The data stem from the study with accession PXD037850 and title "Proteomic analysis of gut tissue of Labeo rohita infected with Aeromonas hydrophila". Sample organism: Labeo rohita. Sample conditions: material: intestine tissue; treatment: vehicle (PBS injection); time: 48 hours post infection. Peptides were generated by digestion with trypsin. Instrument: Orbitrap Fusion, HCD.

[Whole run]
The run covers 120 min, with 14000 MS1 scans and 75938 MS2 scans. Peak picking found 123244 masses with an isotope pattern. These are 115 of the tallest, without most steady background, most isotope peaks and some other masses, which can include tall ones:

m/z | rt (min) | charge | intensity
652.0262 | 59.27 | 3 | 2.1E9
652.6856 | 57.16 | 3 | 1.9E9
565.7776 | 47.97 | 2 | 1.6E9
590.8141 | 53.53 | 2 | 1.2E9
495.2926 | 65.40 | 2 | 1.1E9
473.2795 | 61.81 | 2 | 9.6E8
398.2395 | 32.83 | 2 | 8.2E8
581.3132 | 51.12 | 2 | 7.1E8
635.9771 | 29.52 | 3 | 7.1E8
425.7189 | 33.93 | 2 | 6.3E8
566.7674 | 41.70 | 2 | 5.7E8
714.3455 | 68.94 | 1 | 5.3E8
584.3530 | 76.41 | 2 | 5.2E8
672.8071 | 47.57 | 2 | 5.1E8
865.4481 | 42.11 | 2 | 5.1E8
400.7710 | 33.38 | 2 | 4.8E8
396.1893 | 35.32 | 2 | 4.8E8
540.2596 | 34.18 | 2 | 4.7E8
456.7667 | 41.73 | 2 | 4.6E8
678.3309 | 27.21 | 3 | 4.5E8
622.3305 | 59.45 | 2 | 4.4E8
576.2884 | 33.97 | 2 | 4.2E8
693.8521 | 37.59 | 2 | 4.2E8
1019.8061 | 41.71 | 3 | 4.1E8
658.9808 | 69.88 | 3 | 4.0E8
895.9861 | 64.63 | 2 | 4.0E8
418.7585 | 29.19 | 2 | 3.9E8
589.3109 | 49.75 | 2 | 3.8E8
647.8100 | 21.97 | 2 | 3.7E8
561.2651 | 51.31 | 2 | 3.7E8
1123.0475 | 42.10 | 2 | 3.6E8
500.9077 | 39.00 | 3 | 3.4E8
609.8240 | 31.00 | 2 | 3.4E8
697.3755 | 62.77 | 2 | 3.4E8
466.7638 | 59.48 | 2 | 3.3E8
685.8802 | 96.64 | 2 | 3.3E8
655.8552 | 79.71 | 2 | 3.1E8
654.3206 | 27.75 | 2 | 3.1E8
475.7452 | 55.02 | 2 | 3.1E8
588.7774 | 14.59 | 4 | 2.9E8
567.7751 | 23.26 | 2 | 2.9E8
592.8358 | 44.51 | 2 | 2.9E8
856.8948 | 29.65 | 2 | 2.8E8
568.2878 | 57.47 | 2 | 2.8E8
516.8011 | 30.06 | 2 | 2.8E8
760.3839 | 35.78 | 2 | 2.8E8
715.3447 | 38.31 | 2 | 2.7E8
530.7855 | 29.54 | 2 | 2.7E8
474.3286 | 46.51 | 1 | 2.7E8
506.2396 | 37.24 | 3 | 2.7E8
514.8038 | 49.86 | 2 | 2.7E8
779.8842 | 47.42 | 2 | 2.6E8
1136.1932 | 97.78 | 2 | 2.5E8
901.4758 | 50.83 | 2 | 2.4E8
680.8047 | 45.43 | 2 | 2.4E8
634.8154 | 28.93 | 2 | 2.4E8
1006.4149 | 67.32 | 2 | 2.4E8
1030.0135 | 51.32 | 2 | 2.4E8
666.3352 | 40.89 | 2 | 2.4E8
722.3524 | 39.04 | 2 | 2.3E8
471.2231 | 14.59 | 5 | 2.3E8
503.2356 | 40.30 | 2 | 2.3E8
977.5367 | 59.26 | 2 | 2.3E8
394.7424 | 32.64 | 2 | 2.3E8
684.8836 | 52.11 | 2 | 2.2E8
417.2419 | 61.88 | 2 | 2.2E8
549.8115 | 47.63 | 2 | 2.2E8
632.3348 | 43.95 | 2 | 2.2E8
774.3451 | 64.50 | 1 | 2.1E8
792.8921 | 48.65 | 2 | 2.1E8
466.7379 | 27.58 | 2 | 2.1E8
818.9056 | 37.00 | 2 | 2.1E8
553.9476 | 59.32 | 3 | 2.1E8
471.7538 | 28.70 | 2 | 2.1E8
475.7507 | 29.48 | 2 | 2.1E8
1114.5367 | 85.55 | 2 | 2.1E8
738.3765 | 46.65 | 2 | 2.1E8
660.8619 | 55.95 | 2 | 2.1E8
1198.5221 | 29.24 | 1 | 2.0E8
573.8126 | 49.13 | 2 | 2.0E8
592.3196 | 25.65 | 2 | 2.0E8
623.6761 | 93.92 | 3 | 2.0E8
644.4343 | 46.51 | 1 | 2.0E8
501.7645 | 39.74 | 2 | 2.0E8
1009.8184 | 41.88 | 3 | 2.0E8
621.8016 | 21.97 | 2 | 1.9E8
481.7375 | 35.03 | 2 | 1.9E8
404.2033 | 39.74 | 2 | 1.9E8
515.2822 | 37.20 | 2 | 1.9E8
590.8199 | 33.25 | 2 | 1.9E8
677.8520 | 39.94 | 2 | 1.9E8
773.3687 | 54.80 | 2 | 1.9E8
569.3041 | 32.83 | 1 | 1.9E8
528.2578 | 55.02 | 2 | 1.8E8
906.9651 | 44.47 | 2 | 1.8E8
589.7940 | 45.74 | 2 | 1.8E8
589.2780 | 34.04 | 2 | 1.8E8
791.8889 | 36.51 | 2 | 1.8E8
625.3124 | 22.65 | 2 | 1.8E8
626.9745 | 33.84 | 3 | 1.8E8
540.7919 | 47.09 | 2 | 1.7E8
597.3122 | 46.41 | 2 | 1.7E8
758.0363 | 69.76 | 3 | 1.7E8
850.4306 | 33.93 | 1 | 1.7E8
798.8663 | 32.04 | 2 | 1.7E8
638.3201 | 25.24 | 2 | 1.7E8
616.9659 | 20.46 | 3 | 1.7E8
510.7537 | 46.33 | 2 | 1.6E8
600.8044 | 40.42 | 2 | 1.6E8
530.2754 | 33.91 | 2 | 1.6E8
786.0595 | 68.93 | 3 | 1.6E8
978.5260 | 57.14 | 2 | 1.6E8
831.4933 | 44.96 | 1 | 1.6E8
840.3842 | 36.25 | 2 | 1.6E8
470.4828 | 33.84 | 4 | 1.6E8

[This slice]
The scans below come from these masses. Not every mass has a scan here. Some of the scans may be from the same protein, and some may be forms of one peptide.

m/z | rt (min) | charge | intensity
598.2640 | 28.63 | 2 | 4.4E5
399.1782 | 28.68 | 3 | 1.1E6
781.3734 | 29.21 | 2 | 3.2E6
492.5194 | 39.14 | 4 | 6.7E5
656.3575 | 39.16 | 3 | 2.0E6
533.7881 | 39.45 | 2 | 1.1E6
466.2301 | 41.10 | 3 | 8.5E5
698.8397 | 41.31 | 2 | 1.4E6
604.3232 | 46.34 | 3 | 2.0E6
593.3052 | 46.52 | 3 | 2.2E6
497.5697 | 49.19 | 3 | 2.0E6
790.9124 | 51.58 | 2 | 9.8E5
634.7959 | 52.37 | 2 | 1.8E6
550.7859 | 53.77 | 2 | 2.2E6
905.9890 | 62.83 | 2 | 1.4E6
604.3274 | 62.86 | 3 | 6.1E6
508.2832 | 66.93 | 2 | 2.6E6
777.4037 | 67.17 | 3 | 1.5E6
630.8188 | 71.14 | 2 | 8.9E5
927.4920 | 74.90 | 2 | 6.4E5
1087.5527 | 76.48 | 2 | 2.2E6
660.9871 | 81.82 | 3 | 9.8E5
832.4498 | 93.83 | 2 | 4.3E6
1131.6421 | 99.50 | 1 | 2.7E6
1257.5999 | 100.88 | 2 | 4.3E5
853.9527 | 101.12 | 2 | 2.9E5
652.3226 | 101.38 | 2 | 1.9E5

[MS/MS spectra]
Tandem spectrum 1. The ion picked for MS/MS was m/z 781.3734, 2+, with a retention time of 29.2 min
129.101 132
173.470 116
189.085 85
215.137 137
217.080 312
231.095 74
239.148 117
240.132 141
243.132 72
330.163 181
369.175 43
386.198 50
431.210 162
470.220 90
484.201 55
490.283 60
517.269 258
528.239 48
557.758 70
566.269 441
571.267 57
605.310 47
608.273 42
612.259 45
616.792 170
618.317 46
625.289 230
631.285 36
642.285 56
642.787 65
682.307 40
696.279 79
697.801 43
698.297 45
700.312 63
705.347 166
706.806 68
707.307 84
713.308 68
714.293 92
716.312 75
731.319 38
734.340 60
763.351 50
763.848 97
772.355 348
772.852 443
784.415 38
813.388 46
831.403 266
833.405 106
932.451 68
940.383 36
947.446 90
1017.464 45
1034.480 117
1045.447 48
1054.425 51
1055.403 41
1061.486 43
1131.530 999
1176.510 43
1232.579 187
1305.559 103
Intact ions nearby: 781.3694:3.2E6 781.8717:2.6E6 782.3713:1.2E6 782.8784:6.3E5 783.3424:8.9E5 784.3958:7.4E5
Best candidate: SEITPSNQSTPASSR, probability 99%
Ions assigned: 189.085 [a2], 215.137 [internal IT], 217.080 [b2], 243.132 [internal EI], 330.163 [b3], 431.210 [b4], 517.269 [y5], 557.758 [y11-17^2], 566.269 [y11^2], 608.273 [y12-17^2], 616.792 [y12^2], 618.317 [y6], 705.347 [y7], 772.852 [precursor-17^2], 833.405 [y8], 947.446 [y9], 1034.480 [y10], 1131.530 [y11], 1232.579 [y12]

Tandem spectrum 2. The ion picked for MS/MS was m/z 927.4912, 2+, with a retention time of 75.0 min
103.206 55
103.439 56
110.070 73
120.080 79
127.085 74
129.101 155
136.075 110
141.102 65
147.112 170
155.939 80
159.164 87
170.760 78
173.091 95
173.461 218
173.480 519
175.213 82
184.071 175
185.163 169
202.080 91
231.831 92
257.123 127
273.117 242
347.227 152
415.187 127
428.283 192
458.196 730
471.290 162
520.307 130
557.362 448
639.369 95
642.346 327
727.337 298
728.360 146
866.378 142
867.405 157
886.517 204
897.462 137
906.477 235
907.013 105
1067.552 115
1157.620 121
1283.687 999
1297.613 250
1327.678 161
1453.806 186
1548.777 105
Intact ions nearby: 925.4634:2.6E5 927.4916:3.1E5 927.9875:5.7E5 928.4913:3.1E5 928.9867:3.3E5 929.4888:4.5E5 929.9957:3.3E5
Best candidate: (+43.01)-SAAQGIPYHSEIPISLK, probability 90%
Ions assigned: 110.070 [H immonium], 129.101 [y1-18], 136.075 [Y immonium], 147.112 [y1], 184.071 [b2-18], 202.080 [b2], 257.123 [internal AQG], 273.117 [b3], 347.227 [y3], 458.196 [b5], 557.362 [y5], 642.346 [y11^2], 727.337 [internal PYHSEI], 886.517 [y8], 1283.687 [y11], 1297.613 [b12], 1453.806 [y13]

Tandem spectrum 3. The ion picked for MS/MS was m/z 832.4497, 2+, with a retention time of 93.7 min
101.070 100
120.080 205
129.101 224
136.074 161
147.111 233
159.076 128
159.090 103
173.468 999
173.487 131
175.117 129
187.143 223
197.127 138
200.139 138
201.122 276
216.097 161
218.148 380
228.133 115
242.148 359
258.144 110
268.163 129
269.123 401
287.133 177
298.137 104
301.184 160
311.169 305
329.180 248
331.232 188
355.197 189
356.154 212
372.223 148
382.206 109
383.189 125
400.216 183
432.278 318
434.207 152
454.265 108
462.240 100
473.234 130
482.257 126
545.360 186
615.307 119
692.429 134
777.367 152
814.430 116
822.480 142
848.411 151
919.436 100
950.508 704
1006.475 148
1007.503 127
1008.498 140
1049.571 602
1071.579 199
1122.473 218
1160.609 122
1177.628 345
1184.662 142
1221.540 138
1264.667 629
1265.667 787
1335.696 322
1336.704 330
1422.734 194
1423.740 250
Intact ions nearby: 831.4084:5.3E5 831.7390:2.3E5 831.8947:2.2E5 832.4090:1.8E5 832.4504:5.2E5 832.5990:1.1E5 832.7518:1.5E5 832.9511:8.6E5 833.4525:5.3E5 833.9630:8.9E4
Best candidate: AGLSASQVEEFLTLAK, probability 99%
Ions assigned: 101.070 [a2], 120.080 [F immonium], 129.101 [y1-18], 147.111 [y1], 159.076 [internal SA], 200.139 [y2-18], 201.122 [y2-17], 216.097 [internal SQ], 218.148 [y2], 228.133 [internal QV], 242.148 [b3], 258.144 [internal GLS], 269.123 [internal ASQ-18], 287.133 [internal ASQ], 301.184 [a4], 311.169 [b4-18], 329.180 [b4], 331.232 [y3], 372.223 [a5], 382.206 [b5-18], 400.216 [b5], 432.278 [y4], 545.360 [y5], 615.307 [b7], 692.429 [y6], 950.508 [y8], 1049.571 [y9], 1160.609 [y10-17], 1177.628 [y10], 1264.667 [y11], 1265.667 [y11 M+1], 1335.696 [y12], 1336.704 [y12 M+1], 1422.734 [y13], 1423.740 [y13 M+1]

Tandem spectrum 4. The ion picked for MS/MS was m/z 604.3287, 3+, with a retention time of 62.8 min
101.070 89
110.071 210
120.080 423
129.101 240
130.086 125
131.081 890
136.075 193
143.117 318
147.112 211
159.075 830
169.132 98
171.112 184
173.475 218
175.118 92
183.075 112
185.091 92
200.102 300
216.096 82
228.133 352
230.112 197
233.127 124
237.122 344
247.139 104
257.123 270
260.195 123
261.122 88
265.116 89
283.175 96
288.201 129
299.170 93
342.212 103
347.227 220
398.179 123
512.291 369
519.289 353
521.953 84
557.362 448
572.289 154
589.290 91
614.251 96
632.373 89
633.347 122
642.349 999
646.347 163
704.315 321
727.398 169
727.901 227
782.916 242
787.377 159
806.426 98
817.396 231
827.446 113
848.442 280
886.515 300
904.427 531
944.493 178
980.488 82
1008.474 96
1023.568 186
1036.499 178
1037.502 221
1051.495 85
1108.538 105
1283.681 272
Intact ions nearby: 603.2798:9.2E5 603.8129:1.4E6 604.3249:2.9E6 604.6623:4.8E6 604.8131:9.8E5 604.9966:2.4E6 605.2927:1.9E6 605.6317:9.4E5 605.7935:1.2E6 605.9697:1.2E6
Compared with scan 2, the neutral mass is about 43.00 Da lighter. The peaks in common include scan 2's y1, y3, y5, y8, y11 and y11^2. Shifted by that mass: that scan's b2 to 159.075, b3 to 230.112.
Best candidate: SAAQGIPYHSEIPISLK, probability 99%
Ions assigned: 101.070 [Q immonium], 110.071 [H immonium], 129.101 [y1-18], 130.086 [y1-17], 131.081 [a2], 136.075 [Y immonium], 143.117 [internal GI-28], 147.112 [y1], 159.075 [b2], 171.112 [internal GI], 200.102 [internal AQ], 230.112 [b3], 233.127 [internal PY-28], 257.123 [internal AQG], 260.195 [y2], 261.122 [internal PY], 299.170 [internal QGI], 347.227 [y3], 398.179 [internal PYH], 512.291 [y9^2], 557.362 [y5], 614.251 [internal PYHSE], 633.347 [y11-18^2], 642.349 [y11^2], 727.398 [y13^2], 727.901 [y13^2 M+1], 782.916 [y14-17^2], 886.515 [y8], 1023.568 [y9], 1283.681 [y11]

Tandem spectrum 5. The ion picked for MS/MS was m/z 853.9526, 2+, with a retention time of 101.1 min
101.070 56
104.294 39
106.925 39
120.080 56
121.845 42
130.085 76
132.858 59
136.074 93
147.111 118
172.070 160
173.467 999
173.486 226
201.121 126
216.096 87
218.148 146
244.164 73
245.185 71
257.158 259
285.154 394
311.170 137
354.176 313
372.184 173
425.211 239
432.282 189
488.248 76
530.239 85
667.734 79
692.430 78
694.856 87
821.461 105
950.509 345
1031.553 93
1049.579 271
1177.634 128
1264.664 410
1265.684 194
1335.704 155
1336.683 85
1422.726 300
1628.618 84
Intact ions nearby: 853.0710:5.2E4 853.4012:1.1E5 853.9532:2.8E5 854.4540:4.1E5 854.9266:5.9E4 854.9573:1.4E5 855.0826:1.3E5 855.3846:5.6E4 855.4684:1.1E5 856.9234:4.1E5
Relative to scan 3, this peptide measures about 43.01 Da heavier. Shared peaks include scan 3's y4, y6, y8, y9, y10, y11, y12 and y13. Shifted by that mass: that scan's b3 to 285.154, b4 to 372.184.
Best candidate: (+43.01)-AGLSASQVEEFLTLAK, probability 85%
Ions assigned: 101.070 [Q immonium], 120.080 [F immonium], 130.085 [y1-17], 147.111 [y1], 172.070 [b2], 201.121 [y2-17], 216.096 [internal SQ], 218.148 [y2], 257.158 [a3], 285.154 [b3], 354.176 [b4-18], 372.184 [b4], 425.211 [b5-18], 432.282 [y4], 692.430 [y6], 821.461 [y7], 950.509 [y8], 1049.579 [y9], 1177.634 [y10], 1264.664 [y11], 1335.704 [y12], 1422.726 [y13]

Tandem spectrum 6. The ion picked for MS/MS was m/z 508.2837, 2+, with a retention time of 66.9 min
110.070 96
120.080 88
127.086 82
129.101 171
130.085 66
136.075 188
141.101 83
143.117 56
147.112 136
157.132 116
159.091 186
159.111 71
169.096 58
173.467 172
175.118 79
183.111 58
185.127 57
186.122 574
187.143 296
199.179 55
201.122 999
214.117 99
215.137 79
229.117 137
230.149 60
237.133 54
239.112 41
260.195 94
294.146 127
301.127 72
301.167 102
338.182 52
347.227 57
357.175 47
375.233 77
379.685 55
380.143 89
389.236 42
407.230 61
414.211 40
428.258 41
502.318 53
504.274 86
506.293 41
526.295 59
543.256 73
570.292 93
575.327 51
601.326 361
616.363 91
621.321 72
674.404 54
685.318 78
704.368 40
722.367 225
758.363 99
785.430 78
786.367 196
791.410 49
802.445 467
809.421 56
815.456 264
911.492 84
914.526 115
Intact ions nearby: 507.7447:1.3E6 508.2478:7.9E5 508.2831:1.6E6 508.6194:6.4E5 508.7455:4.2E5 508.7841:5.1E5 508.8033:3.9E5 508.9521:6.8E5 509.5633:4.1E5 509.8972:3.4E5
Best candidate: NVWNIELK, probability 99%
Ions assigned: 129.101 [y1-18], 130.085 [y1-17], 147.112 [y1], 159.091 [W immonium], 186.122 [a2], 214.117 [b2], 260.195 [y2], 357.175 [internal NIE], 389.236 [y3], 414.211 [internal WNI], 502.318 [y4], 543.256 [internal WNIE], 616.363 [y5], 802.445 [y6]

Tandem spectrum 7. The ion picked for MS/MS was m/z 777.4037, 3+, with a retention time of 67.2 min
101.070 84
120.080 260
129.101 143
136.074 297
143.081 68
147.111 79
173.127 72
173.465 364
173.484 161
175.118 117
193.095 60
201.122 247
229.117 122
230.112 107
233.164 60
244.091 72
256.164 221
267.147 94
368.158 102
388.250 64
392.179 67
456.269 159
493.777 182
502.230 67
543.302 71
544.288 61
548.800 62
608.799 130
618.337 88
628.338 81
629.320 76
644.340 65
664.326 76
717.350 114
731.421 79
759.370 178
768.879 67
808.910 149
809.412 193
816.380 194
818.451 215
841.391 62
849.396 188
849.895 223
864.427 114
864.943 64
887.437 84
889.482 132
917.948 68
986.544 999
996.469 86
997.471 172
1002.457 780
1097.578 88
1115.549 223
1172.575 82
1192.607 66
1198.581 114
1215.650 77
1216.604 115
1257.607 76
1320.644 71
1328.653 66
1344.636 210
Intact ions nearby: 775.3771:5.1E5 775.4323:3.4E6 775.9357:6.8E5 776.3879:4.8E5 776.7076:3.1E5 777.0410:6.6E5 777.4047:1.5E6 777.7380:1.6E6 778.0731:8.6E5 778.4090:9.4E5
Best candidate: RIWSTDQDITQPASLTEAGLK, probability 99%
Ions assigned: 101.070 [Q immonium], 129.101 [y1-18], 147.111 [y1], 173.127 [internal SL-28], 201.122 [internal SL], 229.117 [internal DI], 230.112 [internal TQ], 244.091 [internal DQ], 388.250 [y4], 456.269 [b3], 493.777 [y10^2], 543.302 [b4], 548.800 [y11-18^2], 608.799 [b10^2], 618.337 [y6], 644.340 [b5], 664.326 [b11-17^2], 731.421 [y7], 759.370 [b6], 818.451 [y8], 887.437 [b7], 889.482 [y9], 986.544 [y10], 1002.457 [b8], 1097.578 [y11-17], 1115.549 [b9], 1198.581 [b10-18], 1215.650 [y12], 1216.604 [b10], 1344.636 [b11]

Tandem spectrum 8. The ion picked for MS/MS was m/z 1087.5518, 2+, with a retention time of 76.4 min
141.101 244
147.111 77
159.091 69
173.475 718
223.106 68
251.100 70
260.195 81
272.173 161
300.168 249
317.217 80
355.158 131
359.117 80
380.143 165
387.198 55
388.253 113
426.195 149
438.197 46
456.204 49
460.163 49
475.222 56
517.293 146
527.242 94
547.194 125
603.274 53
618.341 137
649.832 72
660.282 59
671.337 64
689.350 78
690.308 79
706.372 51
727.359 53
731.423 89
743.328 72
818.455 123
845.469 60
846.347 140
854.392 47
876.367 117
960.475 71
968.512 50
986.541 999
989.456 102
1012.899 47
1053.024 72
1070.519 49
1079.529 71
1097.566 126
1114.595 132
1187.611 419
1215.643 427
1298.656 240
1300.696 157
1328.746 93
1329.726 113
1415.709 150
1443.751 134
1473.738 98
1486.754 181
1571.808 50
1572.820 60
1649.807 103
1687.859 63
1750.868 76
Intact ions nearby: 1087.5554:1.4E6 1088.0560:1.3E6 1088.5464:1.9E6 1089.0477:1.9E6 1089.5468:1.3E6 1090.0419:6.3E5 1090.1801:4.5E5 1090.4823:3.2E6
Relative to scan 7, the neutral mass is about 156.10 Da lighter. The peaks in common include that scan's y1, y4, y6, y7, y8, y10 and y12. Moved by the same mass: scan 7's b3 to 300.168 (b2 here), b4 to 387.198 (b3 here), b6 to 603.274 (b5 here), b8 to 846.347 (b7 here).
Best candidate: IWSTDQDITQPASLTEAGLK, probability 99%
Ions assigned: 147.111 [y1], 159.091 [W immonium], 260.195 [y2], 272.173 [a2], 300.168 [b2], 317.217 [y3], 359.117 [internal DQD], 387.198 [b3], 388.253 [y4], 460.163 [internal TDQD], 517.293 [y5], 603.274 [b5], 618.341 [y6], 731.423 [y7], 818.455 [y8], 846.347 [b7], 986.541 [y10], 1097.566 [y11-17], 1114.595 [y11], 1215.643 [y12], 1328.746 [y13], 1443.751 [y14], 1571.808 [y15], 1572.820 [y15 M+1]
Likely also present: APQETYADIGGLDSQIQEIK (2+), giving 426.195 [b4], 527.242 [b5], 690.308 [b6], 845.469 [y7], 876.367 [b8], 1187.611 [y11], 1300.696 [y12], 1486.754 [y14], 1750.868 [y16]

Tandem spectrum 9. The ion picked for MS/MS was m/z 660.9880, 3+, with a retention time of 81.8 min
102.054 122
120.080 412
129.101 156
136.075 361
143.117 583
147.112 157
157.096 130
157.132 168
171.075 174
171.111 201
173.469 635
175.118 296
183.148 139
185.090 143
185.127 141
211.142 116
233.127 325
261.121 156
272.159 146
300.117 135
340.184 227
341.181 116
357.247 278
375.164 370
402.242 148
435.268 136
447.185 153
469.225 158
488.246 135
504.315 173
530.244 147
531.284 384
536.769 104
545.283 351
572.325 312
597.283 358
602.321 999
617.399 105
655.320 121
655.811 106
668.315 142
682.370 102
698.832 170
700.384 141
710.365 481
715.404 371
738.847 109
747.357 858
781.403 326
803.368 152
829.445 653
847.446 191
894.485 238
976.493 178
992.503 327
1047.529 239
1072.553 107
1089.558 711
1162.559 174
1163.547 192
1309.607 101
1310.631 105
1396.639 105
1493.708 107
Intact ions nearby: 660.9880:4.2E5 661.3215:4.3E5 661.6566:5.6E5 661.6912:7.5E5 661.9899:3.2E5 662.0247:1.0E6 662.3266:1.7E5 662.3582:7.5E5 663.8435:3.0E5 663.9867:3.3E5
Best candidate: GLTSEPSFDAEFQHFLR, probability 99%
Ions assigned: 102.054 [E immonium], 120.080 [F immonium], 143.117 [a2], 171.111 [b2], 175.118 [y1], 272.159 [b3], 341.181 [b4-18], 435.268 [y3], 447.185 [internal PSFD], 572.325 [y4], 655.320 [y10^2], 698.832 [y11^2], 700.384 [y5], 738.847 [y12-17^2], 747.357 [y12^2], 803.368 [y13-17^2], 847.446 [y6], 976.493 [y7], 1047.529 [y8], 1162.559 [y9], 1493.708 [y12]
Likely also present: IAPLEEGALPYNLAEVQR (3+), giving 185.127 [b2], 402.242 [y3], 531.284 [y4], 602.321 [y5], 710.365 [b7], 715.404 [y6], 781.403 [b8], 829.445 [y7], 894.485 [b9], 992.503 [y8], 1089.558 [y9]

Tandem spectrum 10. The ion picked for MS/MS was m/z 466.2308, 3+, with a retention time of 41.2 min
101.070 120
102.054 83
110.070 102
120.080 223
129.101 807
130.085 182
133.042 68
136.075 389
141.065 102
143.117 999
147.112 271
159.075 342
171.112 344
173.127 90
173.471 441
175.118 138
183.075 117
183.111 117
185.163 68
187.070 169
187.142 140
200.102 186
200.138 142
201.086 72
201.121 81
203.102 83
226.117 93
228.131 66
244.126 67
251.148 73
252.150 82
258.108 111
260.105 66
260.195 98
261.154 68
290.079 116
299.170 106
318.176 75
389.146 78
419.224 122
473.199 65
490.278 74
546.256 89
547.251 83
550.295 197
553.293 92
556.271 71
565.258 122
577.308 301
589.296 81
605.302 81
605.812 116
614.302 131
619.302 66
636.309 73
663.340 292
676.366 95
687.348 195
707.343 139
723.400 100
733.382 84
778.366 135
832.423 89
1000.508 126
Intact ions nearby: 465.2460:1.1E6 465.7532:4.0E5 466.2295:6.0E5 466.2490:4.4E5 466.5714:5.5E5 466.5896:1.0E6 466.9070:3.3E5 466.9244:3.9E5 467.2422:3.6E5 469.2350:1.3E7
Best candidate: DAVC(+57.02)EVAVDYKK, probability 90%
Ions assigned: 102.054 [E immonium], 129.101 [y1-18], 130.085 [y1-17], 133.042 [C(cam) immonium], 136.075 [Y immonium], 147.112 [y1], 159.075 [a2], 187.070 [b2], 553.293 [y4], 556.271 [y9^2], 605.812 [y10^2], 723.400 [y6]
Likely also present: VAQVAEIHFQQK (3+), giving 171.112 [b2], 299.170 [b3], 550.295 [y4], 687.348 [y5], 1000.508 [y8]

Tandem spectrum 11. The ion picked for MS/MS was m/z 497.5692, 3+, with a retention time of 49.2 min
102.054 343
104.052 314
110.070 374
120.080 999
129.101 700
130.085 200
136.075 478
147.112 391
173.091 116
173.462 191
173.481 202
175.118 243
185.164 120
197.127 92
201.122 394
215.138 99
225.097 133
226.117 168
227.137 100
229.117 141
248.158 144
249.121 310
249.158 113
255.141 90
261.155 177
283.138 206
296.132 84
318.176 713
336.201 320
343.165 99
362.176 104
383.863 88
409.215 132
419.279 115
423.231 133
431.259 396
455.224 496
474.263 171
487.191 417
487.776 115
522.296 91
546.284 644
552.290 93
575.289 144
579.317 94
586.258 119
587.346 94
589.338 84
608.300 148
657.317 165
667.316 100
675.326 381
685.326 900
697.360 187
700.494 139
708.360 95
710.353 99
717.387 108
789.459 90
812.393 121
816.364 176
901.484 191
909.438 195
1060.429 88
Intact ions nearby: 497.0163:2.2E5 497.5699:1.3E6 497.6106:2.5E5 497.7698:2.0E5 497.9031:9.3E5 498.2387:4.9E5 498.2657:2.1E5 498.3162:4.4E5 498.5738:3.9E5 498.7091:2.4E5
Best candidate: VVHSFDMEDIGNK, probability 99%
Ions assigned: 102.054 [E immonium], 104.052 [M immonium], 110.070 [H immonium], 120.080 [F immonium], 129.101 [y1-18], 130.085 [y1-17], 147.112 [y1], 201.122 [internal DI-28], 225.097 [internal HS], 229.117 [internal DI], 261.155 [y2], 318.176 [y3], 336.201 [b3], 343.165 [b6^2], 423.231 [b4], 431.259 [y4], 487.191 [internal HSFD], 546.284 [y5], 552.290 [b5-18], 657.317 [y6-18], 667.316 [b6-18], 675.326 [y6], 685.326 [b6], 816.364 [b7], 1060.429 [b9]

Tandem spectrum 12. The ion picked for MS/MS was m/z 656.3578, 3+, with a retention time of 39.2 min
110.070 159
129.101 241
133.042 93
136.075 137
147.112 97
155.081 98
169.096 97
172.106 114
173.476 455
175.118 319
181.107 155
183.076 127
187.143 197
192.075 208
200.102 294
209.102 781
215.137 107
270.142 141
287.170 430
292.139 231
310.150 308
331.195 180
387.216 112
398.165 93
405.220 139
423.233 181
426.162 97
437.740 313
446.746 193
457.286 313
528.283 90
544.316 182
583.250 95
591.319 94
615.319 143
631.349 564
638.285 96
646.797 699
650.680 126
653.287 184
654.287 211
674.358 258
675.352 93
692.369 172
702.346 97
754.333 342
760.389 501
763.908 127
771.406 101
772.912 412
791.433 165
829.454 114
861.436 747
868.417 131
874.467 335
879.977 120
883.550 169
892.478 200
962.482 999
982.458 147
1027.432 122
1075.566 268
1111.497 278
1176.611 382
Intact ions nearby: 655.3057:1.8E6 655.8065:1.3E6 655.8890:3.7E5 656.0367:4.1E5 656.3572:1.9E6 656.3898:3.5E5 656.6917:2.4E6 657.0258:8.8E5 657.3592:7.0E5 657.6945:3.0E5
Best candidate: AHTLPATVTLTTESSPGKR, probability 99%
Ions assigned: 110.070 [H immonium], 155.081 [internal PG], 169.096 [internal PA], 172.106 [y3-17^2], 175.118 [y1], 181.107 [a2], 187.143 [internal TL-28], 209.102 [b2], 215.137 [internal TL], 270.142 [internal PAT], 292.139 [b3-18], 310.150 [b3], 387.216 [b8-18^2], 405.220 [b4-18], 423.233 [b4], 437.740 [b9-18^2], 446.746 [b9^2], 457.286 [y4], 544.316 [y5], 591.319 [b6], 631.349 [y6], 650.680 [precursor-17^3], 674.358 [b7-18], 692.369 [b7], 760.389 [y7], 763.908 [y15-18^2], 772.912 [y15^2], 791.433 [b8], 829.454 [y16^2], 861.436 [y8], 874.467 [b9-18], 879.977 [y17^2], 892.478 [b9], 962.482 [y9], 1075.566 [y10], 1176.611 [y11]

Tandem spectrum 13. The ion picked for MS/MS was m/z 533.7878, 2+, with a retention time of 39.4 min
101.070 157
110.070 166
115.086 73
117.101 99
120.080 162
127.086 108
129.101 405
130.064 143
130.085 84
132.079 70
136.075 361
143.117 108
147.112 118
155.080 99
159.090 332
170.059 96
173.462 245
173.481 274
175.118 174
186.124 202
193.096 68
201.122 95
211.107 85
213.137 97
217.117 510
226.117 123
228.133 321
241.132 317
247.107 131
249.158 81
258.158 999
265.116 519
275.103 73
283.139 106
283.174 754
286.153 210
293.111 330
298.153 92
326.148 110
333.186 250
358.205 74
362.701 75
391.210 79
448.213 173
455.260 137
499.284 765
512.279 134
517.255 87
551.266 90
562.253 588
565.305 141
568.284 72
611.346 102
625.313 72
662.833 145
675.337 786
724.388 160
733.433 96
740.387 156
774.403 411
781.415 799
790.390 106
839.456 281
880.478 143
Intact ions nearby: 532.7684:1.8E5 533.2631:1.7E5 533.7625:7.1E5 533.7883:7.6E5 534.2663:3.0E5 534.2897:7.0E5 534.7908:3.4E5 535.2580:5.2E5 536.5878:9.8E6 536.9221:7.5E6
Best candidate: WVGPQPGKPT, probability 99%
Ions assigned: 101.070 [Q immonium], 159.090 [W immonium], 217.117 [y2], 258.158 [a2], 283.139 [internal GPQ], 283.174 [internal PGK], 286.153 [b2], 362.701 [y7^2], 391.210 [y8^2], 499.284 [y5], 568.284 [b5], 724.388 [y7], 781.415 [y8], 880.478 [y9]

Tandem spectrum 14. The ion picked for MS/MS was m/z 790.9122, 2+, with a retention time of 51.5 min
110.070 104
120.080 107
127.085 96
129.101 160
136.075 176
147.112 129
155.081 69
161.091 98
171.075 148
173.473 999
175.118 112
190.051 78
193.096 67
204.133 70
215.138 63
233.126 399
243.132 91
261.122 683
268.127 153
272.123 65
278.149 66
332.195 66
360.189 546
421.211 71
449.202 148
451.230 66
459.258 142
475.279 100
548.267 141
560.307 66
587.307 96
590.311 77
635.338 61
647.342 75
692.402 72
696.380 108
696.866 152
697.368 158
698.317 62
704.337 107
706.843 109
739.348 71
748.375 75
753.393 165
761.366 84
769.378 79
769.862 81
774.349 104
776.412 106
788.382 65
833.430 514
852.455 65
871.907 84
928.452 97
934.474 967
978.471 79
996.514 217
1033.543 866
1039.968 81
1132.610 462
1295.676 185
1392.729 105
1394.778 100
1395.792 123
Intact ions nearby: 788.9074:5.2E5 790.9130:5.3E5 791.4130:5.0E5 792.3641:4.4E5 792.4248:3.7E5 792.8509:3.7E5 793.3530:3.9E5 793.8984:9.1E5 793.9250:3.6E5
Best candidate: TSPYVVTGSVDQTVK, probability 99%
Ions assigned: 129.101 [y1-18], 136.075 [Y immonium], 147.112 [y1], 161.091 [a2], 171.075 [b2-18], 233.126 [internal PY-28], 261.122 [internal PY], 268.127 [b3-18], 360.189 [internal PYV], 449.202 [b4], 459.258 [internal PYVV], 475.279 [y4], 548.267 [b5], 560.307 [internal PYVVT], 590.311 [y5], 647.342 [b6], 696.866 [y13^2], 697.368 [y13^2 M+1], 748.375 [b7], 776.412 [y7], 833.430 [y8], 934.474 [y9], 1033.543 [y10], 1132.610 [y11], 1295.676 [y12], 1392.729 [y13]

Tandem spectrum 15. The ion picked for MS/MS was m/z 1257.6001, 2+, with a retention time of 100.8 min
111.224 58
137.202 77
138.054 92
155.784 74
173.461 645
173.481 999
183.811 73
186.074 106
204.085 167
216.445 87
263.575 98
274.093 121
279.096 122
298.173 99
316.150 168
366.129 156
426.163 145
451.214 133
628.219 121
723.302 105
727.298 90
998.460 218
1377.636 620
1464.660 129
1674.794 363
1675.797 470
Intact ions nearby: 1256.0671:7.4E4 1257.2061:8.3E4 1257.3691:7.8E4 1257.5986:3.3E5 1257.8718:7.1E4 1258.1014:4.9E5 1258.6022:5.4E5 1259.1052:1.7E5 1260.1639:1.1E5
Best candidate: LSDYFDVPLSPPANPFEAMFEK, probability 60%
Ions assigned: 298.173 [internal PLS], 316.150 [b3], 426.163 [internal DYF], 723.302 [b6-18], 998.460 [y8], 1377.636 [y12], 1464.660 [y13], 1674.794 [y15], 1675.797 [y15 M+1]

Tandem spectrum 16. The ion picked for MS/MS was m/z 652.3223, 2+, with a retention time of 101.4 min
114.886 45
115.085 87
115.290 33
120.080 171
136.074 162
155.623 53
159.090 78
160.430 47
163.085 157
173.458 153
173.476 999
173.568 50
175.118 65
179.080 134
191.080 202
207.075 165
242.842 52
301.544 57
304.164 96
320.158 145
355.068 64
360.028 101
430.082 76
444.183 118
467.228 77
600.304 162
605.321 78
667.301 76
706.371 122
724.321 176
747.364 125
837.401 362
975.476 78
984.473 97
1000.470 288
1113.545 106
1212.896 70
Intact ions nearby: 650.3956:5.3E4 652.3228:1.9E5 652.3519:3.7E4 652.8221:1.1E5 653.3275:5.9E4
Best candidate: (+43.01)-FLYMTTDLTR, probability 90%
Ions assigned: 120.080 [F immonium], 136.074 [Y immonium], 163.085 [a1], 175.118 [y1], 191.080 [b1], 304.164 [b2], 467.228 [b3], 605.321 [y5], 706.371 [y6], 837.401 [y7], 1000.470 [y8], 1113.545 [y9]

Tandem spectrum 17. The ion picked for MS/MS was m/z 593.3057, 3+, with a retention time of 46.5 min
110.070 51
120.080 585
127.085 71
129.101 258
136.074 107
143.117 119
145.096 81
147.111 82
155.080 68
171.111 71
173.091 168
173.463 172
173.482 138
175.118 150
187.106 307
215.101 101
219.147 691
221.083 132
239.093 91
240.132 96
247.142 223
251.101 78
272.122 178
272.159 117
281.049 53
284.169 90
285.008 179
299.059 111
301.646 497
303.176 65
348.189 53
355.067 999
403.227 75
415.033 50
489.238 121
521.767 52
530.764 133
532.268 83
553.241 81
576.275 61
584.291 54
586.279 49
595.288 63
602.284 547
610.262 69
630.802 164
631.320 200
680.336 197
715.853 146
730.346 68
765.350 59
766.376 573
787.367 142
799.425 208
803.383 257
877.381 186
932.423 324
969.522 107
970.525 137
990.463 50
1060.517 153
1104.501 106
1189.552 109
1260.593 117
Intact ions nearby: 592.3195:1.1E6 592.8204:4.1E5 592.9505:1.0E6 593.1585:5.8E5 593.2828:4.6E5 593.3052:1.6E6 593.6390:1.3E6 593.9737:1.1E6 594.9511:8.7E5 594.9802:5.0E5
Best candidate: FVTAVAEKEGDVEVER, probability 99%
Ions assigned: 120.080 [F immonium], 175.118 [y1], 219.147 [a2], 247.142 [b2], 272.122 [internal GDV], 272.159 [internal VTA], 348.189 [b3], 403.227 [y3], 530.764 [y9^2], 532.268 [y4], 586.279 [y10-18^2], 595.288 [y10^2], 630.802 [y11^2], 680.336 [y12^2], 715.853 [y13^2], 766.376 [y14^2], 803.383 [y7], 932.423 [y8], 1060.517 [y9], 1189.552 [y10], 1260.593 [y11]

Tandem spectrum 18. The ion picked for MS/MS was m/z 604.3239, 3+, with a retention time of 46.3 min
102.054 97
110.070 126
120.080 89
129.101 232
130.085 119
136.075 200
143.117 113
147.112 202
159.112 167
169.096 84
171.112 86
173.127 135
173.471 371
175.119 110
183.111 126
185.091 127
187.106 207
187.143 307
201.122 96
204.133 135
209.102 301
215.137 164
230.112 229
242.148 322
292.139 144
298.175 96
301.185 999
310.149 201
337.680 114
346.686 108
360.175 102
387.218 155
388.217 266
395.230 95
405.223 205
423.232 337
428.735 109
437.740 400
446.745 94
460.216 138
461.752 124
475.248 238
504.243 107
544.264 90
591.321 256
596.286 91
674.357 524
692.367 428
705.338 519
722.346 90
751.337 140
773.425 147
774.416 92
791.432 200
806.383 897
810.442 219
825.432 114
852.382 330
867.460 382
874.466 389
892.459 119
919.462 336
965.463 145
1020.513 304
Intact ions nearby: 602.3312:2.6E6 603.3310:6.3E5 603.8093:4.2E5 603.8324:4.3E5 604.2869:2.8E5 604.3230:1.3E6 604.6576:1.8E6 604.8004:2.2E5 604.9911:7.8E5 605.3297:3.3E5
Against scan 12, the neutral mass is about 156.10 Da lighter. Recurring here: scan 12's b2, b3, b4, b6, b7, b8 and b9^2. Shifted by that mass: scan 12's y4 to 301.185 (y3 here), y5 to 388.217 (y4 here), y6 to 475.248 (y5 here), y8 to 705.338 (y7 here), y9 to 806.383 (y8 here).
Best candidate: AHTLPATVTLTTESSPGK, probability 99%
Ions assigned: 102.054 [E immonium], 110.070 [H immonium], 129.101 [y1-18], 130.085 [y1-17], 147.112 [y1], 169.096 [internal PA], 173.127 [internal TV-28], 183.111 [internal TV-18], 185.091 [internal SP], 187.106 [y2-17], 187.143 [internal TL-28], 201.122 [internal TV], 204.133 [y2], 209.102 [b2], 215.137 [internal TL], 292.139 [b3-18], 301.185 [y3], 310.149 [b3], 337.680 [b7-18^2], 346.686 [b7^2], 387.218 [b8-18^2], 388.217 [y4], 405.223 [b4-18], 423.232 [b4], 437.740 [b9-18^2], 446.745 [b9^2], 475.248 [y5], 591.321 [b6], 674.357 [b7-18], 692.367 [b7], 705.338 [y7], 773.425 [b8-18], 791.432 [b8], 806.383 [y8], 874.466 [b9-18], 919.462 [y9], 1020.513 [y10]

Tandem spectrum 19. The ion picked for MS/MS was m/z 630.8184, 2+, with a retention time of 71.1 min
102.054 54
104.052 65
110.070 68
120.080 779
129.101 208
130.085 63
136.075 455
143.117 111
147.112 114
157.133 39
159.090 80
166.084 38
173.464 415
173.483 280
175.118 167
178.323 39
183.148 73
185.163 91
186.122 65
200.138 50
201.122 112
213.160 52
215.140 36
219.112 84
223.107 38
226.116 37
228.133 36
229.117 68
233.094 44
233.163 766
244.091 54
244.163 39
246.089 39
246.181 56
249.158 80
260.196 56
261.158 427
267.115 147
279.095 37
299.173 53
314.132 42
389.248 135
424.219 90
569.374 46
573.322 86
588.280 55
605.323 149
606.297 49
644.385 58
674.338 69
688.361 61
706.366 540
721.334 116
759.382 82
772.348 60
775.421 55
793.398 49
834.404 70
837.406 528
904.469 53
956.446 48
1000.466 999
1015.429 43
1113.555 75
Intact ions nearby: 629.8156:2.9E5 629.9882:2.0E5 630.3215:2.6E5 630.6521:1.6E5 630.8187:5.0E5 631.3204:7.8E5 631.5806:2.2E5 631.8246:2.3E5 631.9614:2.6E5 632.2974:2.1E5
Compared with scan 16, the neutral mass is about 43.01 Da lighter. The peaks in common include scan 16's y1, y5, y6, y7, y8 and y9. Moved by the same mass: that scan's b2 to 261.158, b3 to 424.219.
Best candidate: FLYMTTDLTR, probability 99%
Ions assigned: 104.052 [M immonium], 120.080 [F immonium], 136.075 [Y immonium], 175.118 [y1], 201.122 [internal DL-28], 229.117 [internal DL], 233.094 [internal MT], 233.163 [a2], 261.158 [b2], 389.248 [y3], 424.219 [b3], 605.323 [y5], 688.361 [y6-18], 706.366 [y6], 837.406 [y7], 1000.466 [y8], 1113.555 [y9]

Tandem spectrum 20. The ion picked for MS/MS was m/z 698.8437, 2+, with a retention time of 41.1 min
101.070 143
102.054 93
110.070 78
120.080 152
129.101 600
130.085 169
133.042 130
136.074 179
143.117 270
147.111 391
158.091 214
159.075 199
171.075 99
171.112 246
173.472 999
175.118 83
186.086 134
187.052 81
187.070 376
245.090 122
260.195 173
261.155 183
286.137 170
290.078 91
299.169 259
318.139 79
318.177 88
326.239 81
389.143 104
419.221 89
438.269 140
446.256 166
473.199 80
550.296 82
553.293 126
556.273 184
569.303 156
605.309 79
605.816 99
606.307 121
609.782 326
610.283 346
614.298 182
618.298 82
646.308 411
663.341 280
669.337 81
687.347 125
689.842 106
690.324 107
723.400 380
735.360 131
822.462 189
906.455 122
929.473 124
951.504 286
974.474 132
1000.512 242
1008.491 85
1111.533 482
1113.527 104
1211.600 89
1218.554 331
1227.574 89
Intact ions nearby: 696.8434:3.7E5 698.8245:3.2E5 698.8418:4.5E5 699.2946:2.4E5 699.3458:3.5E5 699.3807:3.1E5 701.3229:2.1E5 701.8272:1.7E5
Same neutral mass as scan 10, at another charge and at about the same time. Shared peaks include scan 10's b2, y1, y4, y6 and y9^2.
Best candidate: DAVC(+57.02)EVAVDYKK, probability 99%
Ions assigned: 102.054 [E immonium], 129.101 [y1-18], 130.085 [y1-17], 133.042 [C(cam) immonium], 136.074 [Y immonium], 147.111 [y1], 159.075 [a2], 187.070 [b2], 286.137 [b3], 389.143 [internal VC(+57.02)E], 438.269 [y3], 553.293 [y4], 556.273 [y9^2], 689.842 [precursor-18^2], 690.324 [precursor-17^2], 723.400 [y6], 822.462 [y7], 951.504 [y8], 1111.533 [y9]

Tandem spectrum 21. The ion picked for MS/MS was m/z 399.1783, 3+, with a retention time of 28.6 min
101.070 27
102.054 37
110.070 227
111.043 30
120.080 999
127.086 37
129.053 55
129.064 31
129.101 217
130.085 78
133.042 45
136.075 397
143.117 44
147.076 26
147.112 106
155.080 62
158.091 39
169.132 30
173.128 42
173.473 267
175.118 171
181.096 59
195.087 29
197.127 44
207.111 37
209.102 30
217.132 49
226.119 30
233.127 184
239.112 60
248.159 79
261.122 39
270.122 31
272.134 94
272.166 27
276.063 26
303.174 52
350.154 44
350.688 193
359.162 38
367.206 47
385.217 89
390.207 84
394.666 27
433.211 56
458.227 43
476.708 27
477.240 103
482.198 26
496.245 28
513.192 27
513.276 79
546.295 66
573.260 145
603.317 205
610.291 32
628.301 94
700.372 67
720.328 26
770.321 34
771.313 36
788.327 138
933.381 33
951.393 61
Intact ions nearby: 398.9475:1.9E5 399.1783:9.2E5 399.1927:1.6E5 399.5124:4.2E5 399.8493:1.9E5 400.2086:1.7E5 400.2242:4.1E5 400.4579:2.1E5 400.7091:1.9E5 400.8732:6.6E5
Best candidate: FPYC(+57.02)DGAHTK, probability 99%
Ions assigned: 101.070 [internal GA-28], 110.070 [H immonium], 120.080 [F immonium], 129.064 [internal GA], 129.101 [y1-18], 130.085 [y1-17], 133.042 [C(cam) immonium], 136.075 [Y immonium], 147.112 [y1], 209.102 [internal AH], 217.132 [a2], 233.127 [internal PY-28], 239.112 [internal HT], 248.159 [y2], 261.122 [internal PY], 276.063 [internal C(+57.02)D], 350.154 [y9^3], 367.206 [y3-18], 385.217 [y3], 394.666 [y7^2], 496.245 [y5-17], 513.276 [y5], 610.291 [y6-18], 628.301 [y6], 770.321 [y7-18], 771.313 [y7-17], 788.327 [y7], 933.381 [y8-18], 951.393 [y8]

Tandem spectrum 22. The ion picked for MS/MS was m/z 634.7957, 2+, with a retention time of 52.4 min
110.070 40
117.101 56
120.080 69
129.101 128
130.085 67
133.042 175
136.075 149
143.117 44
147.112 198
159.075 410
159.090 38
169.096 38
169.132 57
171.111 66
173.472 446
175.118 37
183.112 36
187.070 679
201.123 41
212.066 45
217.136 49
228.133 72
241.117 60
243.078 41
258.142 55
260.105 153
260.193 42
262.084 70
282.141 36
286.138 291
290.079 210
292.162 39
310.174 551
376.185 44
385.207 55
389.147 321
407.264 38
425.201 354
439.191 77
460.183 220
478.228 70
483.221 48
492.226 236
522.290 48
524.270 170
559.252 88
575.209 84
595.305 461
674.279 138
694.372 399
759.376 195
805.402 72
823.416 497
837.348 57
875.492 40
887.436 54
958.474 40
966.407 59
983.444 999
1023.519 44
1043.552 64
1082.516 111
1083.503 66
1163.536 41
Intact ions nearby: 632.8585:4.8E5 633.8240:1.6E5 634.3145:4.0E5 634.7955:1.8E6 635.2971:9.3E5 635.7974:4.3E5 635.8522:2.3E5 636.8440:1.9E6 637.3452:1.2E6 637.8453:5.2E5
Compared with scan 10, this peptide measures about 128.09 Da lighter. The peaks in common include that scan's b2 and y1. Shifted by that mass, divided by the ion's charge: scan 10's y4 to 425.201 (y3 here), y6 to 595.305 (y5 here), y9^2 to 492.226 (y8^2 here).
Best candidate: DAVC(+57.02)EVAVDYK, probability 99%
Ions assigned: 129.101 [y1-18], 130.085 [y1-17], 133.042 [C(cam) immonium], 136.075 [Y immonium], 143.117 [internal AV-28], 147.112 [y1], 159.075 [a2], 171.111 [internal AV], 187.070 [b2], 258.142 [a3], 260.105 [internal VC(+57.02)], 262.084 [internal C(+57.02)E-28], 286.138 [b3], 290.079 [internal C(+57.02)E], 292.162 [y2-18], 310.174 [y2], 385.207 [internal VAVD], 389.147 [internal VC(+57.02)E], 425.201 [y3], 460.183 [internal AVC(+57.02)E], 483.221 [y8-18^2], 492.226 [y8^2], 524.270 [y4], 575.209 [b5], 595.305 [y5], 674.279 [b6], 694.372 [y6], 805.402 [y7-18], 823.416 [y7], 983.444 [y8], 1082.516 [y9]

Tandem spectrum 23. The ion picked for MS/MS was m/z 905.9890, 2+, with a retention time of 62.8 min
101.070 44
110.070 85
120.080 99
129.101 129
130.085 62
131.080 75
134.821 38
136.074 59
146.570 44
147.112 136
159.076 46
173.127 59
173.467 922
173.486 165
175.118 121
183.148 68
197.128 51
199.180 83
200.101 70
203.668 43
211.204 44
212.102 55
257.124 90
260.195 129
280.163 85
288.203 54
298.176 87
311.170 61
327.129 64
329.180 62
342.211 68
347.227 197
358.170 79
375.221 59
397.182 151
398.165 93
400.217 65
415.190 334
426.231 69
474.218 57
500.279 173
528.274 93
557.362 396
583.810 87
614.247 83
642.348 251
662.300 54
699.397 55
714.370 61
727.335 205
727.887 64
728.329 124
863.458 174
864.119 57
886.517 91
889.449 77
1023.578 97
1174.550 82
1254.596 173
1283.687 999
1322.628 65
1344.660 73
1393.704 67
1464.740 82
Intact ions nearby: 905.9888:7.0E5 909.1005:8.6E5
Same neutral mass as scan 4, at another charge and at about the same time. The peaks in common include that scan's y1, y2, y3, y5, y8, y9, y11 and y11^2.
Best candidate: SAAQGIPYHSEIPISLK, probability 99%
Ions assigned: 101.070 [Q immonium], 110.070 [H immonium], 129.101 [y1-18], 130.085 [y1-17], 131.080 [a2], 136.074 [Y immonium], 147.112 [y1], 159.076 [b2], 200.101 [internal AQ], 212.102 [b3-18], 257.124 [internal AQG], 260.195 [y2], 280.163 [internal PIS-18], 298.176 [internal PIS], 347.227 [y3], 358.170 [b4], 397.182 [b5-18], 398.165 [b5-17], 415.190 [b5], 500.279 [a6], 528.274 [b6], 557.362 [y5], 642.348 [y11^2], 727.335 [internal PYHSEI], 886.517 [y8], 1023.578 [y9], 1254.596 [b12], 1283.687 [y11], 1464.740 [b14]

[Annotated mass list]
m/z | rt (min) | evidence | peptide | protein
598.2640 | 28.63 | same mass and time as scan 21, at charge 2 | FPYC(+57.02)DGAHTK | Ubiquitin-conjugating enzyme E2 D2 (A0A498N8E5)
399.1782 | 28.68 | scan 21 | FPYC(+57.02)DGAHTK | Ubiquitin-conjugating enzyme E2 D2 (A0A498N8E5)
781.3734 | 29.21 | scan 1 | SEITPSNQSTPASSR | Spectrin beta chain, non-erythrocytic 1-like (A0A498LHV0)
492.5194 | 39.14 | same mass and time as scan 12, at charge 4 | AHTLPATVTLTTESSPGKR | Spectrin beta chain, non-erythrocytic 1-like (A0A498LHV0)
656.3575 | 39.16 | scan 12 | AHTLPATVTLTTESSPGKR | Spectrin beta chain, non-erythrocytic 1-like (A0A498LHV0)
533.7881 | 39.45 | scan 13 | WVGPQPGKPT | Glutathione S-transferase kappa (A0A498NIZ5)
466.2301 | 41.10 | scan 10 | DAVC(+57.02)EVAVDYKK | Spectrin beta chain, non-erythrocytic 1-like (A0A498LHV0)
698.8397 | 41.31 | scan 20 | DAVC(+57.02)EVAVDYKK | Spectrin beta chain, non-erythrocytic 1-like (A0A498LHV0)
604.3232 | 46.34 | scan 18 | AHTLPATVTLTTESSPGK | Spectrin beta chain, non-erythrocytic 1-like (A0A498LHV0)
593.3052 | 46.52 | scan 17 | FVTAVAEKEGDVEVER | Glutathione S-transferase kappa (A0A498NIZ5)
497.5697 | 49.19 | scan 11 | VVHSFDMEDIGNK | Ubiquitin-conjugating enzyme E2 D2 (A0A498N8E5)
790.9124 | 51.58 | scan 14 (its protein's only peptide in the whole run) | TSPYVVTGSVDQTVK | PAFAH1B1 (rests on one peptide)
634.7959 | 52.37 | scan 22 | DAVC(+57.02)EVAVDYK | Spectrin beta chain, non-erythrocytic 1-like (A0A498LHV0)
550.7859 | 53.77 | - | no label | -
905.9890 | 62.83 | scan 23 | SAAQGIPYHSEIPISLK | Spectrin beta chain, non-erythrocytic 1-like (A0A498LHV0)
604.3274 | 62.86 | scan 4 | SAAQGIPYHSEIPISLK | Spectrin beta chain, non-erythrocytic 1-like (A0A498LHV0)
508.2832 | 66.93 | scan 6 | NVWNIELK | Glutathione S-transferase kappa (A0A498NIZ5)
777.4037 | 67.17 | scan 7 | RIWSTDQDITQPASLTEAGLK | Glutathione S-transferase kappa (A0A498NIZ5)
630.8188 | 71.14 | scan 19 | FLYMTTDLTR | Glutathione S-transferase kappa (A0A498NIZ5)
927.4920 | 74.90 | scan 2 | (+43.01)-SAAQGIPYHSEIPISLK | Spectrin beta chain, non-erythrocytic 1-like (A0A498LHV0)
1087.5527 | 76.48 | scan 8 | IWSTDQDITQPASLTEAGLK | Glutathione S-transferase kappa (A0A498NIZ5)
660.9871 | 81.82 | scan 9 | GLTSEPSFDAEFQHFLR | Cytoplasmic dynein 1 heavy chain 1 isoform X2 (A0A498LBI5)
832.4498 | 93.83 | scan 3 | AGLSASQVEEFLTLAK | Glutathione S-transferase kappa (A0A498NIZ5)
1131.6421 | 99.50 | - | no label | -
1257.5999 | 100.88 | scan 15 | LSDYFDVPLSPPANPFEAMFEK (uncertain) | Glutathione S-transferase kappa (A0A498NIZ5), if the peptide is right
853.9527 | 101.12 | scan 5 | (+43.01)-AGLSASQVEEFLTLAK | Glutathione S-transferase kappa (A0A498NIZ5)
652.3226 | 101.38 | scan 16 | (+43.01)-FLYMTTDLTR | Glutathione S-transferase kappa (A0A498NIZ5)

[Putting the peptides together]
- Scans 1, 2, 4, 10, 12, 18, 20, 22 and 23: 6 peptides of Spectrin beta chain, non-erythrocytic 1-like (ROHU_035131, A0A498LHV0). These scans cover residues 9-37 and 82-115 of its 135 residues.
- Scans 3, 5, 6, 7, 8, 13, 16, 17 and 19: 7 peptides of Glutathione S-transferase kappa (ROHU_016791, A0A498NIZ5). These scans cover residues 31-38, 63-72, 102-117, 125-161 and 215-224 of its 227 residues. Scan 15 may belong here too.
- Scans 11 and 21: 2 peptides of Ubiquitin-conjugating enzyme E2 D2 (ROHU_018900, A0A498N8E5). These scans cover residues 171-183 and 195-204 of its 223 residues.